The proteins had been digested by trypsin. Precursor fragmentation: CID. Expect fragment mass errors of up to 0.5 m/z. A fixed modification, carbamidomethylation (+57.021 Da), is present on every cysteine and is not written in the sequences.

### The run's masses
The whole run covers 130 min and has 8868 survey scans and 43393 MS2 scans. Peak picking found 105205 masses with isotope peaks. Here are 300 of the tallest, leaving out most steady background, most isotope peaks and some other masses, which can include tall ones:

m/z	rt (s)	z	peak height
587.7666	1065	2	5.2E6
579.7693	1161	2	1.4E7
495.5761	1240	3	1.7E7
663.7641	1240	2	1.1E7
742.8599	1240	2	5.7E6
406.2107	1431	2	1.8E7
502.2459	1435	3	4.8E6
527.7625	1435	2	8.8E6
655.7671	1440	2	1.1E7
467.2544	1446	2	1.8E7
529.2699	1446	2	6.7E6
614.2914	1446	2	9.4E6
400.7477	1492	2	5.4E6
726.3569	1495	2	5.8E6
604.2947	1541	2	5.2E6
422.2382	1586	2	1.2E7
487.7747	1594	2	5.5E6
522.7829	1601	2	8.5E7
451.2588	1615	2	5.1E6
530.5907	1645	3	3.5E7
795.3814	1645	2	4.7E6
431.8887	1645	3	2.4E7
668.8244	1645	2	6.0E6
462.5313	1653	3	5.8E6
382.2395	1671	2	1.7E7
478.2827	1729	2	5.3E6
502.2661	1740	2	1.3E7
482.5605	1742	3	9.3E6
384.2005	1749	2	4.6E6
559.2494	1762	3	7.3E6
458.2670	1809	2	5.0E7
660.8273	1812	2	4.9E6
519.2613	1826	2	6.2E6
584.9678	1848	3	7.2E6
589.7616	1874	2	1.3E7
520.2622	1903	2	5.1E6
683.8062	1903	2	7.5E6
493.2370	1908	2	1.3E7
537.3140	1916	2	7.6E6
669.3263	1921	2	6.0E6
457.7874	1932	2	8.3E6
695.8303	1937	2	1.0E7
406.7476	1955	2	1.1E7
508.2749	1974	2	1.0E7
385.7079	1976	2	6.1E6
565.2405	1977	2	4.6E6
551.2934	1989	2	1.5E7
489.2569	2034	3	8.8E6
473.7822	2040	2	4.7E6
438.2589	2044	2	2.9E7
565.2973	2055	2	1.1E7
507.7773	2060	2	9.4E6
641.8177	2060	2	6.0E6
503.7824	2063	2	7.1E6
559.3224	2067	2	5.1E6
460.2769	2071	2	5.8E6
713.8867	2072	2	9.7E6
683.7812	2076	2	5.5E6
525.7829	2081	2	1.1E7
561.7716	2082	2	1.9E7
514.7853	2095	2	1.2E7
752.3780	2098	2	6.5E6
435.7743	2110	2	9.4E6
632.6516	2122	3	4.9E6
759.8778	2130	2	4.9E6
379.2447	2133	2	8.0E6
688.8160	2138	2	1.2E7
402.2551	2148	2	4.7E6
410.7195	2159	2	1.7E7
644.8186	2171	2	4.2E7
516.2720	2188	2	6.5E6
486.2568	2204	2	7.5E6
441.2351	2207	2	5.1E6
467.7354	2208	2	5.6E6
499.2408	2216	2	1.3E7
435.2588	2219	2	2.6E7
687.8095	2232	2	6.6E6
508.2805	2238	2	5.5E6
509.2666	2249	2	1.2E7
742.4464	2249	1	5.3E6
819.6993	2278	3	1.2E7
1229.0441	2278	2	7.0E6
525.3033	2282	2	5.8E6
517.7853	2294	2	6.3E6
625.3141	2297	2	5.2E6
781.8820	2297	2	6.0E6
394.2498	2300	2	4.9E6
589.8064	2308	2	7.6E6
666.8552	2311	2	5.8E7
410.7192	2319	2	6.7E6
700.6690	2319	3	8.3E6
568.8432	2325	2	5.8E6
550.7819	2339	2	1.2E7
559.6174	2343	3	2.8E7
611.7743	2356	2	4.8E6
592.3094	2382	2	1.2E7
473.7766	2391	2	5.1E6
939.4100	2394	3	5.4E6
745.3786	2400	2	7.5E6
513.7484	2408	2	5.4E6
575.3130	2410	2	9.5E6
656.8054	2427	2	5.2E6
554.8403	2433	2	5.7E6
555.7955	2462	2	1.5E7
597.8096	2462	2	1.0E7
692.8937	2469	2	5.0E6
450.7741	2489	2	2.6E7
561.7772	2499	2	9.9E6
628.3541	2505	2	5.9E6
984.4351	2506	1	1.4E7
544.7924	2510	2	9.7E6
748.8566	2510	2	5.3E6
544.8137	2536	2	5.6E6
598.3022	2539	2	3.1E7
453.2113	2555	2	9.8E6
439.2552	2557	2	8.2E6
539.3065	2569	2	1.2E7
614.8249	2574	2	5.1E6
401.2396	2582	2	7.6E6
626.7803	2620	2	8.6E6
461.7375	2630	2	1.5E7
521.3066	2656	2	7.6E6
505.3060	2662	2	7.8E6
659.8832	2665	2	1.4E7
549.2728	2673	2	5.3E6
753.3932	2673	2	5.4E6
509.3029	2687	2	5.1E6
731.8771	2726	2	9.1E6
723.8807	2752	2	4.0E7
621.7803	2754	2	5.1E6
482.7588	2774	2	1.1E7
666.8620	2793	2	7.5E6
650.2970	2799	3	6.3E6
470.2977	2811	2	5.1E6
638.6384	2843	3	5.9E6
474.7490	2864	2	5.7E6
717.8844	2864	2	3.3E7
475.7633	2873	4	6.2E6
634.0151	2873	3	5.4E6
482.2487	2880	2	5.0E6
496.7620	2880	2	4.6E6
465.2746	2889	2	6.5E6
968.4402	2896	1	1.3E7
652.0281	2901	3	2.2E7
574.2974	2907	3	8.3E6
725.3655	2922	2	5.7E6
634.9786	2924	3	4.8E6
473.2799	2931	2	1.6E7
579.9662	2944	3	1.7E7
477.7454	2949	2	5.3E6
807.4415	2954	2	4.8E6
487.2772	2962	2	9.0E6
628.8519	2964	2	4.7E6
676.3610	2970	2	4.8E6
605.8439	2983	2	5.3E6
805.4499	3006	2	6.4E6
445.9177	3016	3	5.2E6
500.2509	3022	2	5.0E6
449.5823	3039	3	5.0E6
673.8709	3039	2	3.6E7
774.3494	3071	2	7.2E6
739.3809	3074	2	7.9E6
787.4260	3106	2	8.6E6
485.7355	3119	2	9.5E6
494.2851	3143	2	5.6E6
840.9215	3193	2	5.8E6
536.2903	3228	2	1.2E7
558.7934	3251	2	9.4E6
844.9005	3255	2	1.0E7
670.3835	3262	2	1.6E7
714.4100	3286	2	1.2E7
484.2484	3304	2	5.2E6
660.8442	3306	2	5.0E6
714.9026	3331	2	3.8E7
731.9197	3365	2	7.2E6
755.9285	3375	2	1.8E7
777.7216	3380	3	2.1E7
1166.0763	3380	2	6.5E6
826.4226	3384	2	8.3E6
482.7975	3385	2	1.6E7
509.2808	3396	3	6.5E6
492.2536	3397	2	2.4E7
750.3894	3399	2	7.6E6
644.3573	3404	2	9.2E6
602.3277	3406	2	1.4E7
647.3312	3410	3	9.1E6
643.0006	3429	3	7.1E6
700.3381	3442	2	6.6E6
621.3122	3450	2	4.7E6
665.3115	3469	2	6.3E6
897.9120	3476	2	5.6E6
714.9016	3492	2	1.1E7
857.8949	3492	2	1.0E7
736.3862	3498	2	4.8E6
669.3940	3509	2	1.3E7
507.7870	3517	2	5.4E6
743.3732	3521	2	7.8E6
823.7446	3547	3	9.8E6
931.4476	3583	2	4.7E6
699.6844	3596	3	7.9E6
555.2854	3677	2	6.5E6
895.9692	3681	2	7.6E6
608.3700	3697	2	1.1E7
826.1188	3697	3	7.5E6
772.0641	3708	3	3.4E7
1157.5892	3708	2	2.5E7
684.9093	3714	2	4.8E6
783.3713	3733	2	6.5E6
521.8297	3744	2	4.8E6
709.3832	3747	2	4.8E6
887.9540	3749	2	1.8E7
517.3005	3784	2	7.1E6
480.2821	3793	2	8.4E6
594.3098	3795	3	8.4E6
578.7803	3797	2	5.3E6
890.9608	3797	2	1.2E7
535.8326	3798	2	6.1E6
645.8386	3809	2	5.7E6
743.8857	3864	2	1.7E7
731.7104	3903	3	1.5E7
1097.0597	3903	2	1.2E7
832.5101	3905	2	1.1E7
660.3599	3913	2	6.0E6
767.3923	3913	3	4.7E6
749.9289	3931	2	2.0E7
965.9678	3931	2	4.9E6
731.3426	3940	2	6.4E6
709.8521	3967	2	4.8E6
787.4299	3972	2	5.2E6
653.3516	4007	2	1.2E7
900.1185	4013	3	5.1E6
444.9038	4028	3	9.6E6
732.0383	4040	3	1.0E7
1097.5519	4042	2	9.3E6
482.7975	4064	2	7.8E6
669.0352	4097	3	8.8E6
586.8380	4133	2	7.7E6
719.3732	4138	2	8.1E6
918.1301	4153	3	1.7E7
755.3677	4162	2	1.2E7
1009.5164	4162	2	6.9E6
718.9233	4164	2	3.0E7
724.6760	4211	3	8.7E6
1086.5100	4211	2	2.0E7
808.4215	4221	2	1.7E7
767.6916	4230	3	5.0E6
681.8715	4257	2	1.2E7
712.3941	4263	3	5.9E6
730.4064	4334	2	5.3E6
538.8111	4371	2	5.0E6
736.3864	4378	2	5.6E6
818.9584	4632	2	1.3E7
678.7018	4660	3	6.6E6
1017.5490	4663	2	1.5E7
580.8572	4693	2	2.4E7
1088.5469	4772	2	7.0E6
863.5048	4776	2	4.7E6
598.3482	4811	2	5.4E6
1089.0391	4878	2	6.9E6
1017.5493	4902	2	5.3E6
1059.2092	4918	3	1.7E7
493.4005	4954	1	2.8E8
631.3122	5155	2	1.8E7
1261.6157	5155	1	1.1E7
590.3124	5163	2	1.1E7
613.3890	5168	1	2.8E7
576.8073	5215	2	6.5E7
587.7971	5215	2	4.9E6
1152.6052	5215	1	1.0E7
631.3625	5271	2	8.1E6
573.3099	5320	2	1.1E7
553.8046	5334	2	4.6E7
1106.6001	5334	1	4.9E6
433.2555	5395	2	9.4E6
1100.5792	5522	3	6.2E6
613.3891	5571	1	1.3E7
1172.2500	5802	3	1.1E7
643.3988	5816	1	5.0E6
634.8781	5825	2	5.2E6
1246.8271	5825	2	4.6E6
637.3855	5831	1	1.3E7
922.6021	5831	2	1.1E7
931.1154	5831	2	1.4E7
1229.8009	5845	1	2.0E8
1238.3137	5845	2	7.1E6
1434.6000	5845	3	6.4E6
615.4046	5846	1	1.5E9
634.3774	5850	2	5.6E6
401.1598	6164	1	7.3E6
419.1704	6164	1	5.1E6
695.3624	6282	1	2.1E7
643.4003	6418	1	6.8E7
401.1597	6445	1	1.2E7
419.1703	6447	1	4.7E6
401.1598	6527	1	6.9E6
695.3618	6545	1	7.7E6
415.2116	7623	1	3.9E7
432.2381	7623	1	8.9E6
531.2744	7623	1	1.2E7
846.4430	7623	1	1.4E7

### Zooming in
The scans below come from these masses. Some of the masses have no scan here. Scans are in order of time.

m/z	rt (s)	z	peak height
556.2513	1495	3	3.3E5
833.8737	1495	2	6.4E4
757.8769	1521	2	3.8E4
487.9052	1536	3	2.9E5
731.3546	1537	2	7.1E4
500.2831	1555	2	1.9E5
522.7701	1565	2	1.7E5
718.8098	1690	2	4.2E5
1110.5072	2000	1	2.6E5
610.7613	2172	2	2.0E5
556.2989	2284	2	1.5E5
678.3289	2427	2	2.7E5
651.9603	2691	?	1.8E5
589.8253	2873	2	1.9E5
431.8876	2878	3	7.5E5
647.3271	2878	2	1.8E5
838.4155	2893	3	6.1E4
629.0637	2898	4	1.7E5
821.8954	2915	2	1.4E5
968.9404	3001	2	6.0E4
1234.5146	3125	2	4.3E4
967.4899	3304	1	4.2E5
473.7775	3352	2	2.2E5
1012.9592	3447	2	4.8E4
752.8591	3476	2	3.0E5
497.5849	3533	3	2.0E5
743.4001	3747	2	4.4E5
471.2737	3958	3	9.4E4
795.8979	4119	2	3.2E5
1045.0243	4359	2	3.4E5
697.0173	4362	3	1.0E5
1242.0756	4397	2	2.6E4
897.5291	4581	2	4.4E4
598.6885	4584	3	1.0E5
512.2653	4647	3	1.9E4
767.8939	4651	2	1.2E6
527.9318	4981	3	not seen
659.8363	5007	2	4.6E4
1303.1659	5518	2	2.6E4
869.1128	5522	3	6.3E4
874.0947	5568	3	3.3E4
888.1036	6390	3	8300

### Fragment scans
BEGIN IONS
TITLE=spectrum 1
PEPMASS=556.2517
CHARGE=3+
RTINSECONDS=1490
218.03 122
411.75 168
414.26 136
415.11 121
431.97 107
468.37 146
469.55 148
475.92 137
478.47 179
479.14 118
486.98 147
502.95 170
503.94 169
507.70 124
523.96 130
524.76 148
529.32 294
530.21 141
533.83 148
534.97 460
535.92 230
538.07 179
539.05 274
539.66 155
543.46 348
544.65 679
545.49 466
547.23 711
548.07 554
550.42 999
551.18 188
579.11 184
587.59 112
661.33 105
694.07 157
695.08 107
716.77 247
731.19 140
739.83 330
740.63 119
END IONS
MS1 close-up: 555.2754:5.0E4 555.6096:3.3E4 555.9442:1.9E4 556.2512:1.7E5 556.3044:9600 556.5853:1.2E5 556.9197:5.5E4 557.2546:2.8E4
Candidates, best first:
1. TSYHELNQM(+15.99)AEEAK 0.99
Explained peaks: 218.03 y2, 411.75 y7^2, 529.32 y5-H2O, 547.23 y5, 550.42 p-H2O^3, 739.83 y12^2

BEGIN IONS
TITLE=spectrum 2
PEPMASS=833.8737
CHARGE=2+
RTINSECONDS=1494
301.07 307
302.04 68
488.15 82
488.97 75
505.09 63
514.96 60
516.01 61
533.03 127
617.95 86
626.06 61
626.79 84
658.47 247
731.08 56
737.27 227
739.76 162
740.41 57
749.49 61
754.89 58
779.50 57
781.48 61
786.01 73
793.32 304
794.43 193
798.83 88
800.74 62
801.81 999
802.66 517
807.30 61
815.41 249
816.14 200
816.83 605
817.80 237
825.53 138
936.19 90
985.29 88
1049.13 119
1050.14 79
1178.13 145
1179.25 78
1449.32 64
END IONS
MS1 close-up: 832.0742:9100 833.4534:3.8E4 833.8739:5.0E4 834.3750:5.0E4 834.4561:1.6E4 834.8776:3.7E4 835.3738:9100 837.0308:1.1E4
Candidates, best first:
1. TSYHELNQM(+15.99)AEEAK 0.90
Explained peaks: 516.01 y9-H2O^2, 617.95 b5, 658.47 y11^2, 731.08 b6, 739.76 y12^2, 825.53 p-NH3^2, 936.19 y8, 1049.13 y9, 1050.14 y9 13C, 1178.13 y10, 1179.25 y10 13C, 1449.32 b12

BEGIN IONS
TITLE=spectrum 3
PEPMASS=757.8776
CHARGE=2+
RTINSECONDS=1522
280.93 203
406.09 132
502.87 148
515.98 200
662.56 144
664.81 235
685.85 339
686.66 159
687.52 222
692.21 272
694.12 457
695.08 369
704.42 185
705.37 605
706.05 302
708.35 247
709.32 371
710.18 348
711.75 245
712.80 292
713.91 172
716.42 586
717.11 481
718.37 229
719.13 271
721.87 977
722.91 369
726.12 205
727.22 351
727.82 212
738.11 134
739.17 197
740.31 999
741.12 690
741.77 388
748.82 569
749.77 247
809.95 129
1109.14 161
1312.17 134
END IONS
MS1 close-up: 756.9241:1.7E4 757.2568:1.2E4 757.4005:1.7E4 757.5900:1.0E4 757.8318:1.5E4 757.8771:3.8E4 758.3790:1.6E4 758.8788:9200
Candidates, best first: unassigned

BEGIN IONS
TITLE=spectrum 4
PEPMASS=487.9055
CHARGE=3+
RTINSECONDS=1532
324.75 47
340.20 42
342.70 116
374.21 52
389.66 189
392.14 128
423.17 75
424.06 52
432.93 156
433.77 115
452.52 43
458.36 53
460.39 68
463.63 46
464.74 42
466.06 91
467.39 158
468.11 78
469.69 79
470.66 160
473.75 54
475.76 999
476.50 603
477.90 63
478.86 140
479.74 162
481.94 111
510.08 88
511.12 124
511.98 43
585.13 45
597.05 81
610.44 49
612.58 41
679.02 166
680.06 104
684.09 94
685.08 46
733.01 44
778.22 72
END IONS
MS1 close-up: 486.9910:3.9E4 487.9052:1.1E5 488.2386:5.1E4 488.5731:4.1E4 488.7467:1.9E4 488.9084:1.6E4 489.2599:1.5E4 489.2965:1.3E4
Candidates, best first:
1. HIEEGIVSSSTM(+15.99)R 0.90
Explained peaks: 340.20 b6^2, 342.70 y6^2, 389.66 b7^2, 392.14 y7^2, 423.17 y3, 432.93 b8^2, 476.50 b9^2, 481.94 p-H2O^3, 510.08 y4, 511.12 b10-H2O^2, 597.05 y5, 684.09 y6, 685.08 y6 13C, 778.22 b7

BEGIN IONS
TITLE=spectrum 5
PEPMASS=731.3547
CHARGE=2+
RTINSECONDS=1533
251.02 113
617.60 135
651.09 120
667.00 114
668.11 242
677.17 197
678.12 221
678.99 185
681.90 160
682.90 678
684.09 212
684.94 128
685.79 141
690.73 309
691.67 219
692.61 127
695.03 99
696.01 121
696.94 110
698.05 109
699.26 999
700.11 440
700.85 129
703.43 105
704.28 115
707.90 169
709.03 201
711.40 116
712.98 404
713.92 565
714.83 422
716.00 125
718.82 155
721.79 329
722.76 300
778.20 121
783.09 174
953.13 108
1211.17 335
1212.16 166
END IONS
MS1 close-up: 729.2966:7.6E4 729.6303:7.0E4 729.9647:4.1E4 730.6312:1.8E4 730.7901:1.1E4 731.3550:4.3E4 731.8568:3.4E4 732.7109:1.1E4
Candidates, best first:
1. HIEEGIVSSSTM(+15.99)R 0.90
Explained peaks: 251.02 b2, 651.09 a6, 667.00 y6-NH3, 778.20 b7, 783.09 y7, 953.13 y9, 1211.17 y11, 1212.16 y11 13C

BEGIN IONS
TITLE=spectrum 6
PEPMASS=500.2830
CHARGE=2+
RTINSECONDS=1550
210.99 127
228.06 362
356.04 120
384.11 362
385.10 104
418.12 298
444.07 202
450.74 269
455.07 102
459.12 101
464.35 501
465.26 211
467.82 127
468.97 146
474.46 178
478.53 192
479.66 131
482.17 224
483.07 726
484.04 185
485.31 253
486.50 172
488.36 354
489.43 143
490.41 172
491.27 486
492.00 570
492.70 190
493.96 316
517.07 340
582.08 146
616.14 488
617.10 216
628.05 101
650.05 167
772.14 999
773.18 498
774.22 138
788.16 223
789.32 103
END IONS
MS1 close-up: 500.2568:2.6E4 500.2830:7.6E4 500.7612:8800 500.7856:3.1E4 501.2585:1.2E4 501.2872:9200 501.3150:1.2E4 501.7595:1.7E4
Candidates, best first:
1. VQGVVVGADR 0.99
Explained peaks: 210.99 b2-NH3, 228.06 b2, 356.04 a4, 384.11 b4, 385.10 b4 13C, 418.12 y4, 450.74 y9^2, 483.07 b5, 484.04 b5 13C, 491.27 p-H2O^2, 517.07 y5, 582.08 b6, 616.14 y6, 617.10 y6 13C, 772.14 y8, 773.18 y8 13C

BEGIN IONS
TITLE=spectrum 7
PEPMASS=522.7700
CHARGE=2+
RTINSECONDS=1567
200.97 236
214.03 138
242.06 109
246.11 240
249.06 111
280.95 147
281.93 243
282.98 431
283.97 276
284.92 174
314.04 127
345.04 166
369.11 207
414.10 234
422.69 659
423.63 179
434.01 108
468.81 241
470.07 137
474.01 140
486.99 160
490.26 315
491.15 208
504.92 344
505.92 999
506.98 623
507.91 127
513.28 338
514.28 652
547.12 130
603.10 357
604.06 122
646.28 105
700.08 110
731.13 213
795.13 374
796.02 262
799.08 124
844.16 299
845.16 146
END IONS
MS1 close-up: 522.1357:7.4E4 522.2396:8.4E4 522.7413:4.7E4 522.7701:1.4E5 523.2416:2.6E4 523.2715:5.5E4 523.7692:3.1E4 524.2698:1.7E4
Candidates, best first:
1. AELQEEVAR 0.99
Explained peaks: 200.97 b2, 246.11 y2, 314.04 b3, 345.04 y3, 422.69 y7^2, 474.01 y4, 486.99 y8^2, 513.28 p-H2O^2, 603.10 y5, 604.06 y5 13C, 700.08 b6, 731.13 y6, 799.08 b7, 844.16 y7, 845.16 y7 13C

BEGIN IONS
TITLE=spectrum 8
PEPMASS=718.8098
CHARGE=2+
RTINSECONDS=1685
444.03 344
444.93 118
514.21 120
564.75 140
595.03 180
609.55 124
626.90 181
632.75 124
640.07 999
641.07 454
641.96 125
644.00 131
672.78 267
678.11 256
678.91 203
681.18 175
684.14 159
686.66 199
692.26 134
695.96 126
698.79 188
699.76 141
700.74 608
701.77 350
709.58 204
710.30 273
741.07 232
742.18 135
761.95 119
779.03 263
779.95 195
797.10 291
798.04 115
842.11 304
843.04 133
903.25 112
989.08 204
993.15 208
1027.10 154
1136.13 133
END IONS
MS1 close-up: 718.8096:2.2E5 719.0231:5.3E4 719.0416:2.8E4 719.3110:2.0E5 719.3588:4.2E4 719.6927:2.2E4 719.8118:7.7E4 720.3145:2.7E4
Candidates, best first:
1. DGQFM(+15.99)TTPVSHSGG 0.99
Explained peaks: 444.03 y5, 444.93 y5 13C, 595.03 b5, 632.75 y12^2, 640.07 y7, 641.07 y7 13C, 678.11 b6-H2O, 695.96 b6, 709.58 p-H2O^2, 741.07 y8, 742.18 y8 13C, 779.03 b7-H2O, 797.10 b7, 798.04 b7 13C, 842.11 y9, 843.04 y9 13C, 989.08 y10, 993.15 b9, 1136.13 y11

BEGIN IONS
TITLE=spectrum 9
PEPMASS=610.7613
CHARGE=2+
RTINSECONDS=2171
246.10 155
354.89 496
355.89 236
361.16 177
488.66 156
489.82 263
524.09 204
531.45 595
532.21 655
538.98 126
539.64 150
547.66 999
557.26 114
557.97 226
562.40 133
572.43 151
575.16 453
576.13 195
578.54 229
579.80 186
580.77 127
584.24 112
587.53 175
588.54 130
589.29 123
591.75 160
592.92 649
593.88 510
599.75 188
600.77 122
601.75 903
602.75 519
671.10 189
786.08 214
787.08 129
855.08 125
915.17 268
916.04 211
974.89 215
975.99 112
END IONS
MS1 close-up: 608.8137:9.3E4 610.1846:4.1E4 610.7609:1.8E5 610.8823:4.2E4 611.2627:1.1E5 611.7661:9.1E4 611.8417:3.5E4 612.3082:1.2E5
Candidates, best first:
1. ASM(+15.99)EDFYDVK 0.99
Explained peaks: 246.10 y2, 361.16 y3, 524.09 y4, 531.45 y8^2, 575.16 y9^2, 601.75 p-H2O^2, 671.10 y5, 786.08 y6, 787.08 y6 13C, 915.17 y7

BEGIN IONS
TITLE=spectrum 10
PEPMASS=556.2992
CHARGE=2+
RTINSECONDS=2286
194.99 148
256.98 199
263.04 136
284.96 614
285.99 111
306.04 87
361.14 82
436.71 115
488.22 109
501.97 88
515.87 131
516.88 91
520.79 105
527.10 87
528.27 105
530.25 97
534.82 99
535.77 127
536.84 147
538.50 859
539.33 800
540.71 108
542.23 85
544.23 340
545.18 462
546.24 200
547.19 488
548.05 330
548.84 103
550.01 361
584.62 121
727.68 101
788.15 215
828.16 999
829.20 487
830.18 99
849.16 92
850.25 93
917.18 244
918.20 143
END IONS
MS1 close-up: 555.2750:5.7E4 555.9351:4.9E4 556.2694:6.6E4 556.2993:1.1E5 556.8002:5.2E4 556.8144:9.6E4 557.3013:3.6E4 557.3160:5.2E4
Candidates, best first:
1. GHEGWAILTK 0.60
Explained peaks: 194.99 b2, 306.04 b3-H2O, 361.14 y3, 527.10 y5-H2O, 545.18 y5, 546.24 y5 13C, 547.19 p-H2O^2, 788.15 y7, 917.18 y8, 918.20 y8 13C

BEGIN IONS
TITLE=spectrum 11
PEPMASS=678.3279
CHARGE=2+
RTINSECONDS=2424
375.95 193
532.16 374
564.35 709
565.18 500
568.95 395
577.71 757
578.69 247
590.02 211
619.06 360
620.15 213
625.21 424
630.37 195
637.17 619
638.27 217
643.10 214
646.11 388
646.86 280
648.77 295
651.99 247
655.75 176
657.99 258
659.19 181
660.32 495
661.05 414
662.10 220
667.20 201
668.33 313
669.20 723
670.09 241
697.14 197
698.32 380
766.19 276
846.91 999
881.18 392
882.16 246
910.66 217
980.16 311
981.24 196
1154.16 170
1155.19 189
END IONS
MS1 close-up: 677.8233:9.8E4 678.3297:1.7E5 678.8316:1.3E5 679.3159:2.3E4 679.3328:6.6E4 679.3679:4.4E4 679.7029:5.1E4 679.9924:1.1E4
Candidates, best first:
1. VEM(+15.99)VDFSGGGITK 0.99
Explained peaks: 375.95 b3, 532.16 y6, 564.35 y11^2, 590.02 b5, 619.06 y7, 669.20 p-H2O^2, 766.19 y8, 881.18 y9, 882.16 y9 13C, 980.16 y10, 981.24 y10 13C

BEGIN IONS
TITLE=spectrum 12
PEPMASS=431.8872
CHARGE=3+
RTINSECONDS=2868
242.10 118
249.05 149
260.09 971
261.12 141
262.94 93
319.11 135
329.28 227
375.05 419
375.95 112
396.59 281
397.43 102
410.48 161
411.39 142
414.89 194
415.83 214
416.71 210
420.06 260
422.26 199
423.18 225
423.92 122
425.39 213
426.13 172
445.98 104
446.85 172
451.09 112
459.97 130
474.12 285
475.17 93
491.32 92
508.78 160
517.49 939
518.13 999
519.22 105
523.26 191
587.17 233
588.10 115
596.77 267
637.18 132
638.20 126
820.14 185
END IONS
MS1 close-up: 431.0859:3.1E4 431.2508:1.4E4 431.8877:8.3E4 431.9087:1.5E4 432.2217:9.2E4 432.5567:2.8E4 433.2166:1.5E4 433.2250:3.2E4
Candidates, best first:
1. TFHVGDYVDIK 0.99
Explained peaks: 249.05 b2, 260.09 y2, 319.11 y5^2, 329.28 b6^2, 375.05 y3, 375.95 y3 13C, 410.48 b7^2, 451.09 b8-H2O^2, 474.12 y4, 475.17 y4 13C, 508.78 b9-H2O^2, 518.13 b9^2, 523.26 y9^2, 596.77 y10^2, 637.18 y5, 820.14 b7

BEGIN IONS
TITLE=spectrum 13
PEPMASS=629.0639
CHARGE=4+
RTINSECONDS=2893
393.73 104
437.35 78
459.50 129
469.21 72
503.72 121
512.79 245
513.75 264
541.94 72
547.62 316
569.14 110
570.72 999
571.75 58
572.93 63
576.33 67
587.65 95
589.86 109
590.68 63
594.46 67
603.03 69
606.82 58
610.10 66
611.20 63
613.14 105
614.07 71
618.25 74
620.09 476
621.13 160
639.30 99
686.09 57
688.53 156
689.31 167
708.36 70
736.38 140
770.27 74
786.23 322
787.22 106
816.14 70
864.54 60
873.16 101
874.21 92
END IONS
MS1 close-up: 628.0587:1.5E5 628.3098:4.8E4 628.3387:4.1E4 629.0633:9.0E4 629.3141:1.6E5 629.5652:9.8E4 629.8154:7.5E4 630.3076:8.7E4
Candidates, best first:
1. HGHVDYDTVPGVVYTSPEVASVGK 0.90
Explained peaks: 393.73 y8^2, 512.79 b9^2, 547.62 b15^3, 569.14 y11^2, 589.86 b11^2, 639.30 b12^2, 688.53 b13^2 or y14-NH3^2, 689.31 y7, 736.38 y15-H2O^2, 770.27 b14^2, 786.23 y8, 787.22 y8 13C, 864.54 b16^2, 873.16 y9

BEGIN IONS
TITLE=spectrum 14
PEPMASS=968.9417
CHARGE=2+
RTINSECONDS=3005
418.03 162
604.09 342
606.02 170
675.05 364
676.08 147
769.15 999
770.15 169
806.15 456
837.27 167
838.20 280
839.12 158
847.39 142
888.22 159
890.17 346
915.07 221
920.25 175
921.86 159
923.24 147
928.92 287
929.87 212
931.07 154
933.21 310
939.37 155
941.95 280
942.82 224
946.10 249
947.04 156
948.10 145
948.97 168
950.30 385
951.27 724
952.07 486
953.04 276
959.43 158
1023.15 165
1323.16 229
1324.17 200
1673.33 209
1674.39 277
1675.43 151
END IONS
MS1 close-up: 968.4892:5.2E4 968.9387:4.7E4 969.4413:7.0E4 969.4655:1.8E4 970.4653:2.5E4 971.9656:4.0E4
Candidates, best first:
1. IEEELGDQANYAGEGWR 0.99
Explained peaks: 418.03 y3, 604.09 y5, 675.05 y6, 676.08 y6 13C, 838.20 y7, 839.12 y7 13C, 1023.15 y9

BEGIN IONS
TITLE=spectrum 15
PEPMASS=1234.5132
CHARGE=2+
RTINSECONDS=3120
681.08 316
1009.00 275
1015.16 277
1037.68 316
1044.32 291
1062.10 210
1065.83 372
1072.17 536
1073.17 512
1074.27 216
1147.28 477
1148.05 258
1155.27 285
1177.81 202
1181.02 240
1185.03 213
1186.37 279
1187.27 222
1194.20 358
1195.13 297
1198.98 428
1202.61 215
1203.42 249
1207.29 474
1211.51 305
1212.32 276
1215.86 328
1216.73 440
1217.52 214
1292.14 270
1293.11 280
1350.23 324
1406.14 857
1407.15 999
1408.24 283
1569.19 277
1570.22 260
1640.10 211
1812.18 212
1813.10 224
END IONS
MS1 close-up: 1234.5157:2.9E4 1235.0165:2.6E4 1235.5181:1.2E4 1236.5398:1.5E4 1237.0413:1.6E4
Candidates, best first:
1. SSYGGGFGDAYGGGYGGGGYGGAASYR 0.90
Explained peaks: 681.08 y7, 1009.00 y22^2, 1015.16 y11, 1037.68 y23^2, 1044.32 b11-H2O, 1062.10 b11, 1065.83 y24^2, 1072.17 y12, 1147.28 y25^2, 1292.14 y14, 1406.14 y16, 1569.19 y17, 1570.22 y17 13C

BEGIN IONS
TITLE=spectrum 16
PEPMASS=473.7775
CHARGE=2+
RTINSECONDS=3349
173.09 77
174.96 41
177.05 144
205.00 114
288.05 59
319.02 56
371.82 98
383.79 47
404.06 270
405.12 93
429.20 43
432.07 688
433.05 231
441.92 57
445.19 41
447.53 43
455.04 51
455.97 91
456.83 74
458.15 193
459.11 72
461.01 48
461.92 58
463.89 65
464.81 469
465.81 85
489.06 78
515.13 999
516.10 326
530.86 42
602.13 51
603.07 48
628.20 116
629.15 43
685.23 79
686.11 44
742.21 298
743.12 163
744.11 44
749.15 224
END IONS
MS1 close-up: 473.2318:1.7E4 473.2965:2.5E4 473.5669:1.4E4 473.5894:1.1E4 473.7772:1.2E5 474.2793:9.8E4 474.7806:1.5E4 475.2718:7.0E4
Candidates, best first:
1. GFGGIGGILR 0.50
2. GFGGIGGLLR 0.50
Mass alone cannot separate the I and L versions.
Explained peaks (first sequence): 174.96 y1, 177.05 a2, 205.00 b2, 288.05 y2, 319.02 b4, 371.82 y8^2, 404.06 a5, 432.07 b5, 433.05 b5 13C, 445.19 y9^2, 458.15 y4, 459.11 y4 13C, 464.81 p-H2O^2, 489.06 b6, 515.13 y5, 516.10 y5 13C, 628.20 y6, 629.15 y6 13C, 685.23 y7, 686.11 y7 13C, 742.21 y8, 743.12 y8 13C

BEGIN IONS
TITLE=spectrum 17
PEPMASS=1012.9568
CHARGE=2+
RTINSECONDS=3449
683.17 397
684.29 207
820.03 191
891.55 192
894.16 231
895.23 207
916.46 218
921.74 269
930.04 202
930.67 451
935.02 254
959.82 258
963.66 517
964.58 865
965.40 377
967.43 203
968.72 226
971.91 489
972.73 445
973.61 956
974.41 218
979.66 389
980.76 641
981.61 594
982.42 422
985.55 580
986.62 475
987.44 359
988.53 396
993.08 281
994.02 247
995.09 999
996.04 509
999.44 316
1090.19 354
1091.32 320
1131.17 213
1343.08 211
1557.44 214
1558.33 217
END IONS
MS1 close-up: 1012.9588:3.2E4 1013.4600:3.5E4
Candidates, best first: no reliable match

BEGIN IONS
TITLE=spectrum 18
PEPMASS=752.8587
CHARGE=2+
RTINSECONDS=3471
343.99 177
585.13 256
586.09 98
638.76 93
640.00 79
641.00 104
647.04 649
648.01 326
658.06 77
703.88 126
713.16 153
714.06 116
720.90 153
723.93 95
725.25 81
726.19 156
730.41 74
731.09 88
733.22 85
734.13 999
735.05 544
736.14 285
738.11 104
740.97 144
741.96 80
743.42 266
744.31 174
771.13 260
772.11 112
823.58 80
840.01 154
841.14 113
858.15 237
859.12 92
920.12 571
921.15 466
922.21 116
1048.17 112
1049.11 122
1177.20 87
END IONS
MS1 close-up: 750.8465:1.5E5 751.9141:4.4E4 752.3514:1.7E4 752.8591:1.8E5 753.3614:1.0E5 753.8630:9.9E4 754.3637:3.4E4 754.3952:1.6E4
Candidates, best first:
1. IDDLQWSPDM(+15.99)LR 0.99
Explained peaks: 343.99 b3, 585.13 b5, 586.09 b5 13C, 638.76 y10^2, 647.04 y5, 648.01 y5 13C, 734.13 y6, 735.05 y6 13C, 771.13 b6, 772.11 b6 13C, 858.15 b7, 859.12 b7 13C, 920.12 y7, 1048.17 y8

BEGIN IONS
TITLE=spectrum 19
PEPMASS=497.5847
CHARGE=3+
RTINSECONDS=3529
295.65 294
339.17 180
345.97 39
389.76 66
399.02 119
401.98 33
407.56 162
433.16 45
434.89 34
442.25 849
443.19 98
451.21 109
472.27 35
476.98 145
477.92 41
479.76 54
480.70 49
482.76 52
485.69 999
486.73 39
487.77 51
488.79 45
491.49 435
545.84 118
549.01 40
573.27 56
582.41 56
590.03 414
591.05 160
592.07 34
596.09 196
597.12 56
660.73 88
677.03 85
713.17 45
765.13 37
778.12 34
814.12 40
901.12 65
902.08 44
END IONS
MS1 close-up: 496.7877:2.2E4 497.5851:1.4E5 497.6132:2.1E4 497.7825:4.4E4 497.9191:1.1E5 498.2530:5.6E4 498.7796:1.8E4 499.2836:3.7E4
Candidates, best first:
1. HIDFSLTSPFGGGR 0.65
Explained peaks: 295.65 y6^2, 339.17 y7^2, 345.97 y4, 389.76 y8^2, 399.02 b7-H2O^2 or b7-NH3^2, 407.56 b7^2, 442.25 b8-H2O^2, 451.21 b8^2, 491.49 p-H2O^3, 590.03 y6, 591.05 y6 13C, 677.03 y7 or y13^2, 713.17 b6, 778.12 y8, 814.12 b7, 901.12 b8, 902.08 b8 13C

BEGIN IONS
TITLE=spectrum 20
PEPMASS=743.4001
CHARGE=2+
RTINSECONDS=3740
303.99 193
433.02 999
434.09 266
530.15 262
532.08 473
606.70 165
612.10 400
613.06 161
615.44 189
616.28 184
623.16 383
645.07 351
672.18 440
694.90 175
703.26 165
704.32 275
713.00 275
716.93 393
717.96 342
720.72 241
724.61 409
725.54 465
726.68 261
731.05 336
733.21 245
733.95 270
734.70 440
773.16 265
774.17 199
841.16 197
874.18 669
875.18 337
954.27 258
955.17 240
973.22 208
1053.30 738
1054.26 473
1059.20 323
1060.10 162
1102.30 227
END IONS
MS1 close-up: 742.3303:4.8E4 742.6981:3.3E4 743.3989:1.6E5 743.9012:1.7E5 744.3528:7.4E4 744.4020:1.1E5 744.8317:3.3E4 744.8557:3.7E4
Candidates, best first:
1. AALQEVTQLVEER 0.99
Explained peaks: 303.99 y2, 433.02 y3, 434.09 y3 13C, 532.08 y4, 606.70 y10-H2O^2, 612.10 b6, 613.06 b6 13C, 645.07 y5, 672.18 y11^2, 773.16 y6, 841.16 b8, 874.18 y7, 875.18 y7 13C, 954.27 b9, 973.22 y8, 1053.30 b10, 1054.26 b10 13C, 1102.30 y9

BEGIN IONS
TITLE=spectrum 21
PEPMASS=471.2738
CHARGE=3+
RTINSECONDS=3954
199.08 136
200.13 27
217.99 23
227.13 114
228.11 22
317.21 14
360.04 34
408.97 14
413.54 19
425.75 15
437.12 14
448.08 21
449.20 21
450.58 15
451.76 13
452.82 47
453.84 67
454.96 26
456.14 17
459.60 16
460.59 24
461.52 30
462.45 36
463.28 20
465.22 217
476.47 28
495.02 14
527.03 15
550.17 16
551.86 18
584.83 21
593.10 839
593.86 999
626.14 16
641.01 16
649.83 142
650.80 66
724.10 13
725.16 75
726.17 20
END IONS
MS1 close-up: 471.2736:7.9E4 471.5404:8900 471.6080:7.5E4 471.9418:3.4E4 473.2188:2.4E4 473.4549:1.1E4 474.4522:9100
Candidates, best first:
1. IISFHLDILNAR 0.99
Explained peaks: 199.08 a2, 227.13 b2, 360.04 y3, 465.22 p-H2O^3, 476.47 y8^2, 593.10 y10^2, 649.83 y11^2

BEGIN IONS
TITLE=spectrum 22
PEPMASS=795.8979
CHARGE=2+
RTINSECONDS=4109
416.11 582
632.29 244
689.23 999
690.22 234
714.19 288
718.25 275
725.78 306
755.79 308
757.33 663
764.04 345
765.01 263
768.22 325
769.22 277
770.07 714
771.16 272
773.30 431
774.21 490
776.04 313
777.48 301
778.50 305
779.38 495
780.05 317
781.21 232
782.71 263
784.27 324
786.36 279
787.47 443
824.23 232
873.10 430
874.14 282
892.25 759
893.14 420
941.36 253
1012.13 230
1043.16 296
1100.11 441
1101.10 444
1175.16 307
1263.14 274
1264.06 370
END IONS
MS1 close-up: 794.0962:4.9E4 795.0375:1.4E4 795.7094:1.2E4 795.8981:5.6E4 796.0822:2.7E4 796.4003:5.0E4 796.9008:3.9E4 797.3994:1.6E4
Candidates, best first:
1. TLLYGGIFM(+15.99)YPGDK 0.99
Explained peaks: 416.11 y4, 632.29 y11^2, 718.25 b7, 787.47 p-NH3^2, 873.10 y7, 874.14 y7 13C, 1012.13 b9, 1043.16 y9, 1100.11 y10, 1175.16 b10, 1263.14 y11

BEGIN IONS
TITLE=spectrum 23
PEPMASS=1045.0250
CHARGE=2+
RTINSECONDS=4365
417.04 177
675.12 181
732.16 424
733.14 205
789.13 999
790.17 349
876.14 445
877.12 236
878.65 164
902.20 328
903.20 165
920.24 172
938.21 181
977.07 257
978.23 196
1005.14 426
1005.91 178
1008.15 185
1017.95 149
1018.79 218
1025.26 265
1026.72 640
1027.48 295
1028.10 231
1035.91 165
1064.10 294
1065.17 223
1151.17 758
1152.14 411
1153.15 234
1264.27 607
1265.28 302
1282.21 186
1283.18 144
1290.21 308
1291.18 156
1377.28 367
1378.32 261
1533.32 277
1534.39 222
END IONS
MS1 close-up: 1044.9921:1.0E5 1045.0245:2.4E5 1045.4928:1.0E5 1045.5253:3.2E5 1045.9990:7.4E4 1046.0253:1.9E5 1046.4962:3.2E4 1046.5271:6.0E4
Candidates, best first:
1. TSYGFGVLLSSTSGPAFNAGR 0.99
Explained peaks: 417.04 y4, 732.16 y7, 733.14 y7 13C, 789.13 y8, 790.17 y8 13C, 876.14 y9, 877.12 y9 13C, 920.24 b9-H2O, 938.21 b9, 977.07 y10, 978.23 y10 13C, 1025.26 b10, 1035.91 p-H2O^2, 1064.10 y11, 1065.17 y11 13C, 1151.17 y12, 1152.14 y12 13C, 1264.27 y13, 1265.28 y13 13C, 1282.21 b13-H2O, 1283.18 b13-H2O 13C, 1377.28 y14, 1378.32 y14 13C, 1533.32 y16, 1534.39 y16 13C

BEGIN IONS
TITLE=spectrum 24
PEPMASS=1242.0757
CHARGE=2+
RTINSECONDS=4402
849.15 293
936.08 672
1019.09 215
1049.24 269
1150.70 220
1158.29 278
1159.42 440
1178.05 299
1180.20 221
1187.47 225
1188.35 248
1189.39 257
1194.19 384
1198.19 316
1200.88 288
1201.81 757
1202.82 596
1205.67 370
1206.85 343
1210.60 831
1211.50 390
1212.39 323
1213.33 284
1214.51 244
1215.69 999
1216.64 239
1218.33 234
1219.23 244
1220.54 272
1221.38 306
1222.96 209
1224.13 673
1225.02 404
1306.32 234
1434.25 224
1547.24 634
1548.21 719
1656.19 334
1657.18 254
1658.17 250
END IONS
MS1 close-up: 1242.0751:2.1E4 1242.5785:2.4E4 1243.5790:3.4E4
Candidates, best first:
1. GAEDVINKPYAFEISTGGGYTM(+15.99)F 0.80
Explained peaks: 849.15 y8, 936.08 y9, 1049.24 y10, 1158.29 b11, 1159.42 b22^2, 1178.05 y21^2 or y11, 1434.25 b13

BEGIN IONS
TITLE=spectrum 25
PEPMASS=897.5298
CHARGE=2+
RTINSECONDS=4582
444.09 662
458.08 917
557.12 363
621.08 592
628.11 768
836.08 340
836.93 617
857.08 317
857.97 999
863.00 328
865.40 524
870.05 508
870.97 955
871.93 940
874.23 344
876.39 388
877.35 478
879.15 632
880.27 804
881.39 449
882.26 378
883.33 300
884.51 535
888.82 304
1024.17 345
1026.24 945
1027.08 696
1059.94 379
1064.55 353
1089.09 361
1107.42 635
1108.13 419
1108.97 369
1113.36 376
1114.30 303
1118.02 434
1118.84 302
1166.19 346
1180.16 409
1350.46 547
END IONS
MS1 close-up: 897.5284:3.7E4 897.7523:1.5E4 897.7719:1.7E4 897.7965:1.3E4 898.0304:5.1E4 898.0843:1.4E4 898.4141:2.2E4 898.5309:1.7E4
Candidates, best first:
1. VIQQLVENEIALGVLR 0.90
Explained peaks: 444.09 y4, 557.12 y5, 628.11 y6, 870.05 y8, 1113.36 y10, 1114.30 y10 13C, 1166.19 b10, 1350.46 b12

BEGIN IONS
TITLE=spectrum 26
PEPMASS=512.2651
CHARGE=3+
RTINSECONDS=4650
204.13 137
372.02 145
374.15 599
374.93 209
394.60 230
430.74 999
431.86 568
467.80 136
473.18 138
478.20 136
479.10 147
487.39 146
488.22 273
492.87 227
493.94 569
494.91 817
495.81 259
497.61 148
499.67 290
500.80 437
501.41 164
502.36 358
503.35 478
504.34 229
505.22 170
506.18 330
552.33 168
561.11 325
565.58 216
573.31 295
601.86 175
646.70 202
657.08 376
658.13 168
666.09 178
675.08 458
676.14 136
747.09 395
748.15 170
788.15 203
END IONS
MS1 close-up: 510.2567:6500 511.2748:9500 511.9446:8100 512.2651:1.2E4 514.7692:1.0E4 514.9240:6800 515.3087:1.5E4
Candidates, best first:
1. ELFEGVLWEVEGK 0.99
Explained peaks: 372.02 b3-H2O, 374.15 y6^2, 394.60 b7^2, 430.74 y7^2, 487.39 b8^2, 499.67 y9-H2O^2, 506.18 p-H2O^3, 552.33 b9^2, 561.11 y5, 573.31 y10^2, 601.86 b10^2, 646.70 y11^2, 657.08 b11-H2O^2 or b6-H2O, 666.09 b11^2, 675.08 b6, 676.14 b6 13C, 747.09 y6, 748.15 y6 13C, 788.15 b7

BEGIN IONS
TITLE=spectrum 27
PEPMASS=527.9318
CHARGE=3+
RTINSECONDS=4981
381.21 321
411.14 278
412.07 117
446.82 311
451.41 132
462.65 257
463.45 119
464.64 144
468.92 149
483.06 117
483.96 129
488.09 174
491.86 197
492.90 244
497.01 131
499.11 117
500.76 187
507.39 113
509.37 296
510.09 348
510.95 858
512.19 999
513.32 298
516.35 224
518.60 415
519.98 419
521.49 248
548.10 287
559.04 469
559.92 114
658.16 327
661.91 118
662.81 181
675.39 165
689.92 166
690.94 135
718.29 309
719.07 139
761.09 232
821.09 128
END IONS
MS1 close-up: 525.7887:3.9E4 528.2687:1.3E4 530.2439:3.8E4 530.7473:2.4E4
Candidates, best first:
1. DM(+15.99)EGAAVAYVADLLK 0.90
Explained peaks: 381.21 b8^2, 411.14 y7^2, 446.82 y8^2, 462.65 b9^2, 488.09 y4, 512.19 b10^2, 519.98 b5, 559.04 y5, 559.92 y5 13C, 658.16 y6, 718.29 b14^2, 761.09 b8

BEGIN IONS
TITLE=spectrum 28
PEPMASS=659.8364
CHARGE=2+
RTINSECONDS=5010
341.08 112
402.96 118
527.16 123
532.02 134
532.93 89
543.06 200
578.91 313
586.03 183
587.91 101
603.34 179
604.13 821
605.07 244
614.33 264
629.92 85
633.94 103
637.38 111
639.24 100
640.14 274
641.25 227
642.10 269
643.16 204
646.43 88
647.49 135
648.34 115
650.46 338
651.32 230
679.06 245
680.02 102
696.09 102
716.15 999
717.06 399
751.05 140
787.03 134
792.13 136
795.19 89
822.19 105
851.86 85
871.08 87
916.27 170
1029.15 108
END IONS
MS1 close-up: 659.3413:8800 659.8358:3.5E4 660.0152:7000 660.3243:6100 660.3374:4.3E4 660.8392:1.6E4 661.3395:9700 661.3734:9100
Candidates, best first:
1. (+27.99)-AQLGEIFELDR 0.90
Explained peaks: 341.08 b3, 402.96 y3, 527.16 b5, 532.02 y4, 640.14 b6, 650.46 p-H2O^2, 679.06 y5, 680.02 y5 13C, 787.03 b7, 792.13 y6, 916.27 b8, 1029.15 b9

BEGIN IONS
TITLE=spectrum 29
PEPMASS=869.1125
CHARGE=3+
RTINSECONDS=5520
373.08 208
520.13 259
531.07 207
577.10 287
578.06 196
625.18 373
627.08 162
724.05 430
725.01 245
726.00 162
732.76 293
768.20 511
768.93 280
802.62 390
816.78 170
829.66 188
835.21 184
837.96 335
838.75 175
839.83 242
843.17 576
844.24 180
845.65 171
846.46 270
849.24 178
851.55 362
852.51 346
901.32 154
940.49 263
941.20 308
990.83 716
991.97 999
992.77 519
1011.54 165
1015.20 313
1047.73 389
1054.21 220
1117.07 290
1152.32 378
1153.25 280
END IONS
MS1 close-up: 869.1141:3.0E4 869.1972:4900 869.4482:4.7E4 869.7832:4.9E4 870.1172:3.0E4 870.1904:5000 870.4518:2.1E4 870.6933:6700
Candidates, best first:
1. SDVPIITPSELPEADGFIFGFPTR 0.90
Explained peaks: 373.08 y3, 520.13 y4, 577.10 y5, 625.18 b6 or b12^2, 724.05 y6, 725.01 y6 13C, 940.49 y17^2, 941.20 b18^2, 990.83 y18^2, 1015.20 b19^2, 1047.73 y19^2, 1117.07 b21^2, 1152.32 y21^2 or b11

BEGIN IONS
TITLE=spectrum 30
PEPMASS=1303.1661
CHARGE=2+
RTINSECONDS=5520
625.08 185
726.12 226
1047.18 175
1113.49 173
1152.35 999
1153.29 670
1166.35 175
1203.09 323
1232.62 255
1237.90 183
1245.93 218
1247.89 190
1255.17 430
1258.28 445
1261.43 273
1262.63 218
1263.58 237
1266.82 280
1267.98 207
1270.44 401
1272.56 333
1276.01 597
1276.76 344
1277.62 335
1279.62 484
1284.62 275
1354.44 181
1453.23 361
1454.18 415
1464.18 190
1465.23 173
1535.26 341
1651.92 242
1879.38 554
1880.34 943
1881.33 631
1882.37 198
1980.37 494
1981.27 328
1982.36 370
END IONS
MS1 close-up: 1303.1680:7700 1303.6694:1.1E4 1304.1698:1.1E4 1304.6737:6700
Candidates, best first:
1. SDVPIITPSELPEADGFIFGFPTR 0.45
Explained peaks: 1454.18 y13, 1880.34 y17, 1881.33 y17 13C, 1981.27 y18, 1982.36 y18 13C

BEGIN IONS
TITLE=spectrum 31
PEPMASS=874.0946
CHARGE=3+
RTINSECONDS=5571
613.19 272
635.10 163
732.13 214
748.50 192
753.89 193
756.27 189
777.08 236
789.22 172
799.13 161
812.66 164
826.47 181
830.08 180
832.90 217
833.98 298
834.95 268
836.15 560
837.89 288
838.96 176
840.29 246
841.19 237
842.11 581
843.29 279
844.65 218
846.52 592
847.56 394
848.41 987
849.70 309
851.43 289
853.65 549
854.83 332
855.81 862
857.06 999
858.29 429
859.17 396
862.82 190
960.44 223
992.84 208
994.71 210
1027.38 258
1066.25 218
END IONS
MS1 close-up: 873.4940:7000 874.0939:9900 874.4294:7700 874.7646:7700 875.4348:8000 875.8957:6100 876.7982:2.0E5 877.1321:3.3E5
Candidates, best first: unknown

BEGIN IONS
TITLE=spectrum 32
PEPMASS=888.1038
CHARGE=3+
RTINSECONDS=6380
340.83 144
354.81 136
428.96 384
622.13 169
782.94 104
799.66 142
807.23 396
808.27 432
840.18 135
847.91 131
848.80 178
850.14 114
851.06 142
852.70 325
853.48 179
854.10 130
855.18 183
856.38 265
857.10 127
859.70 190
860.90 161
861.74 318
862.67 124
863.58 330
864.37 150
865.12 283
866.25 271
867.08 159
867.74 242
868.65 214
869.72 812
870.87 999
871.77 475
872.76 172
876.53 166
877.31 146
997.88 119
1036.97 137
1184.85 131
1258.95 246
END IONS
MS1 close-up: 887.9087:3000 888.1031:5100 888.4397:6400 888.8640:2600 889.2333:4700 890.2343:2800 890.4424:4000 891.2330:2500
Candidates, best first:
1. NSGM(+15.99)ADGGPVAANIN(+0.98)NLLAGWTQVFK 0.15
2. NSGM(+15.99)ADGGPVAAN(+0.98)INNLLAGWTQVFK 0.15
3. NSGM(+15.99)ADGGPVAANINN(+0.98)LLAGWTQVFK 0.15
4. N(+0.98)SGM(+15.99)ADGGPVAANINNLLAGWTQVFK 0.10
Explained peaks (first sequence): 622.13 y5, 807.23 b17^2, 808.27 y6, 863.58 b18^2, 865.12 y7, 1184.85 b24^2, 1258.95 b25^2

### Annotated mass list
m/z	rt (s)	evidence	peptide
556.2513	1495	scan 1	TSYHELNQM(+15.99)AEEAK
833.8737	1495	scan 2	TSYHELNQM(+15.99)AEEAK
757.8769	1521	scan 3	unknown
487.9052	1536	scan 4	HIEEGIVSSSTM(+15.99)R
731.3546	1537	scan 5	HIEEGIVSSSTM(+15.99)R
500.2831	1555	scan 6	VQGVVVGADR
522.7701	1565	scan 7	AELQEEVAR
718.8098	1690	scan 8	DGQFM(+15.99)TTPVSHSGG
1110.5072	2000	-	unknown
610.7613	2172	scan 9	ASM(+15.99)EDFYDVK
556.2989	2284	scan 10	GHEGWAILTK (uncertain)
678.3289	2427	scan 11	VEM(+15.99)VDFSGGGITK
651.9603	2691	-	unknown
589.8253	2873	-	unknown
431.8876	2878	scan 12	TFHVGDYVDIK
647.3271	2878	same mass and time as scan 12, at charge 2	TFHVGDYVDIK
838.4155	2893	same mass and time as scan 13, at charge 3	HGHVDYDTVPGVVYTSPEVASVGK
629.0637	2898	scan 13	HGHVDYDTVPGVVYTSPEVASVGK
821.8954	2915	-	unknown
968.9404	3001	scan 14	IEEELGDQANYAGEGWR
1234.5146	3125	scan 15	SSYGGGFGDAYGGGYGGGGYGGAASYR
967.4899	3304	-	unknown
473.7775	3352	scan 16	GFGGIGGILR (I or L uncertain)
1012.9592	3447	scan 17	unknown
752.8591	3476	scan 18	IDDLQWSPDM(+15.99)LR
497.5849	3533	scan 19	HIDFSLTSPFGGGR (uncertain)
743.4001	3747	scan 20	AALQEVTQLVEER
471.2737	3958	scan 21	IISFHLDILNAR
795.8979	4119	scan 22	TLLYGGIFM(+15.99)YPGDK
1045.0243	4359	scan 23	TSYGFGVLLSSTSGPAFNAGR
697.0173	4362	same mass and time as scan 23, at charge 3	TSYGFGVLLSSTSGPAFNAGR
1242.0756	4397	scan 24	GAEDVINKPYAFEISTGGGYTM(+15.99)F (uncertain)
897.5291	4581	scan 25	VIQQLVENEIALGVLR
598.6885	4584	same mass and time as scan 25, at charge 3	VIQQLVENEIALGVLR
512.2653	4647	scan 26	ELFEGVLWEVEGK
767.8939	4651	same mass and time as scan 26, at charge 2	ELFEGVLWEVEGK
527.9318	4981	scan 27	DM(+15.99)EGAAVAYVADLLK
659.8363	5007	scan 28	(+27.99)-AQLGEIFELDR
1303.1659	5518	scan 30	SDVPIITPSELPEADGFIFGFPTR (only a guess)
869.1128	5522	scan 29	SDVPIITPSELPEADGFIFGFPTR
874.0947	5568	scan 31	unknown
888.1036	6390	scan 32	NSGM(+15.99)ADGGPVAANIN(+0.98)NLLAGWTQVFK (only a guess)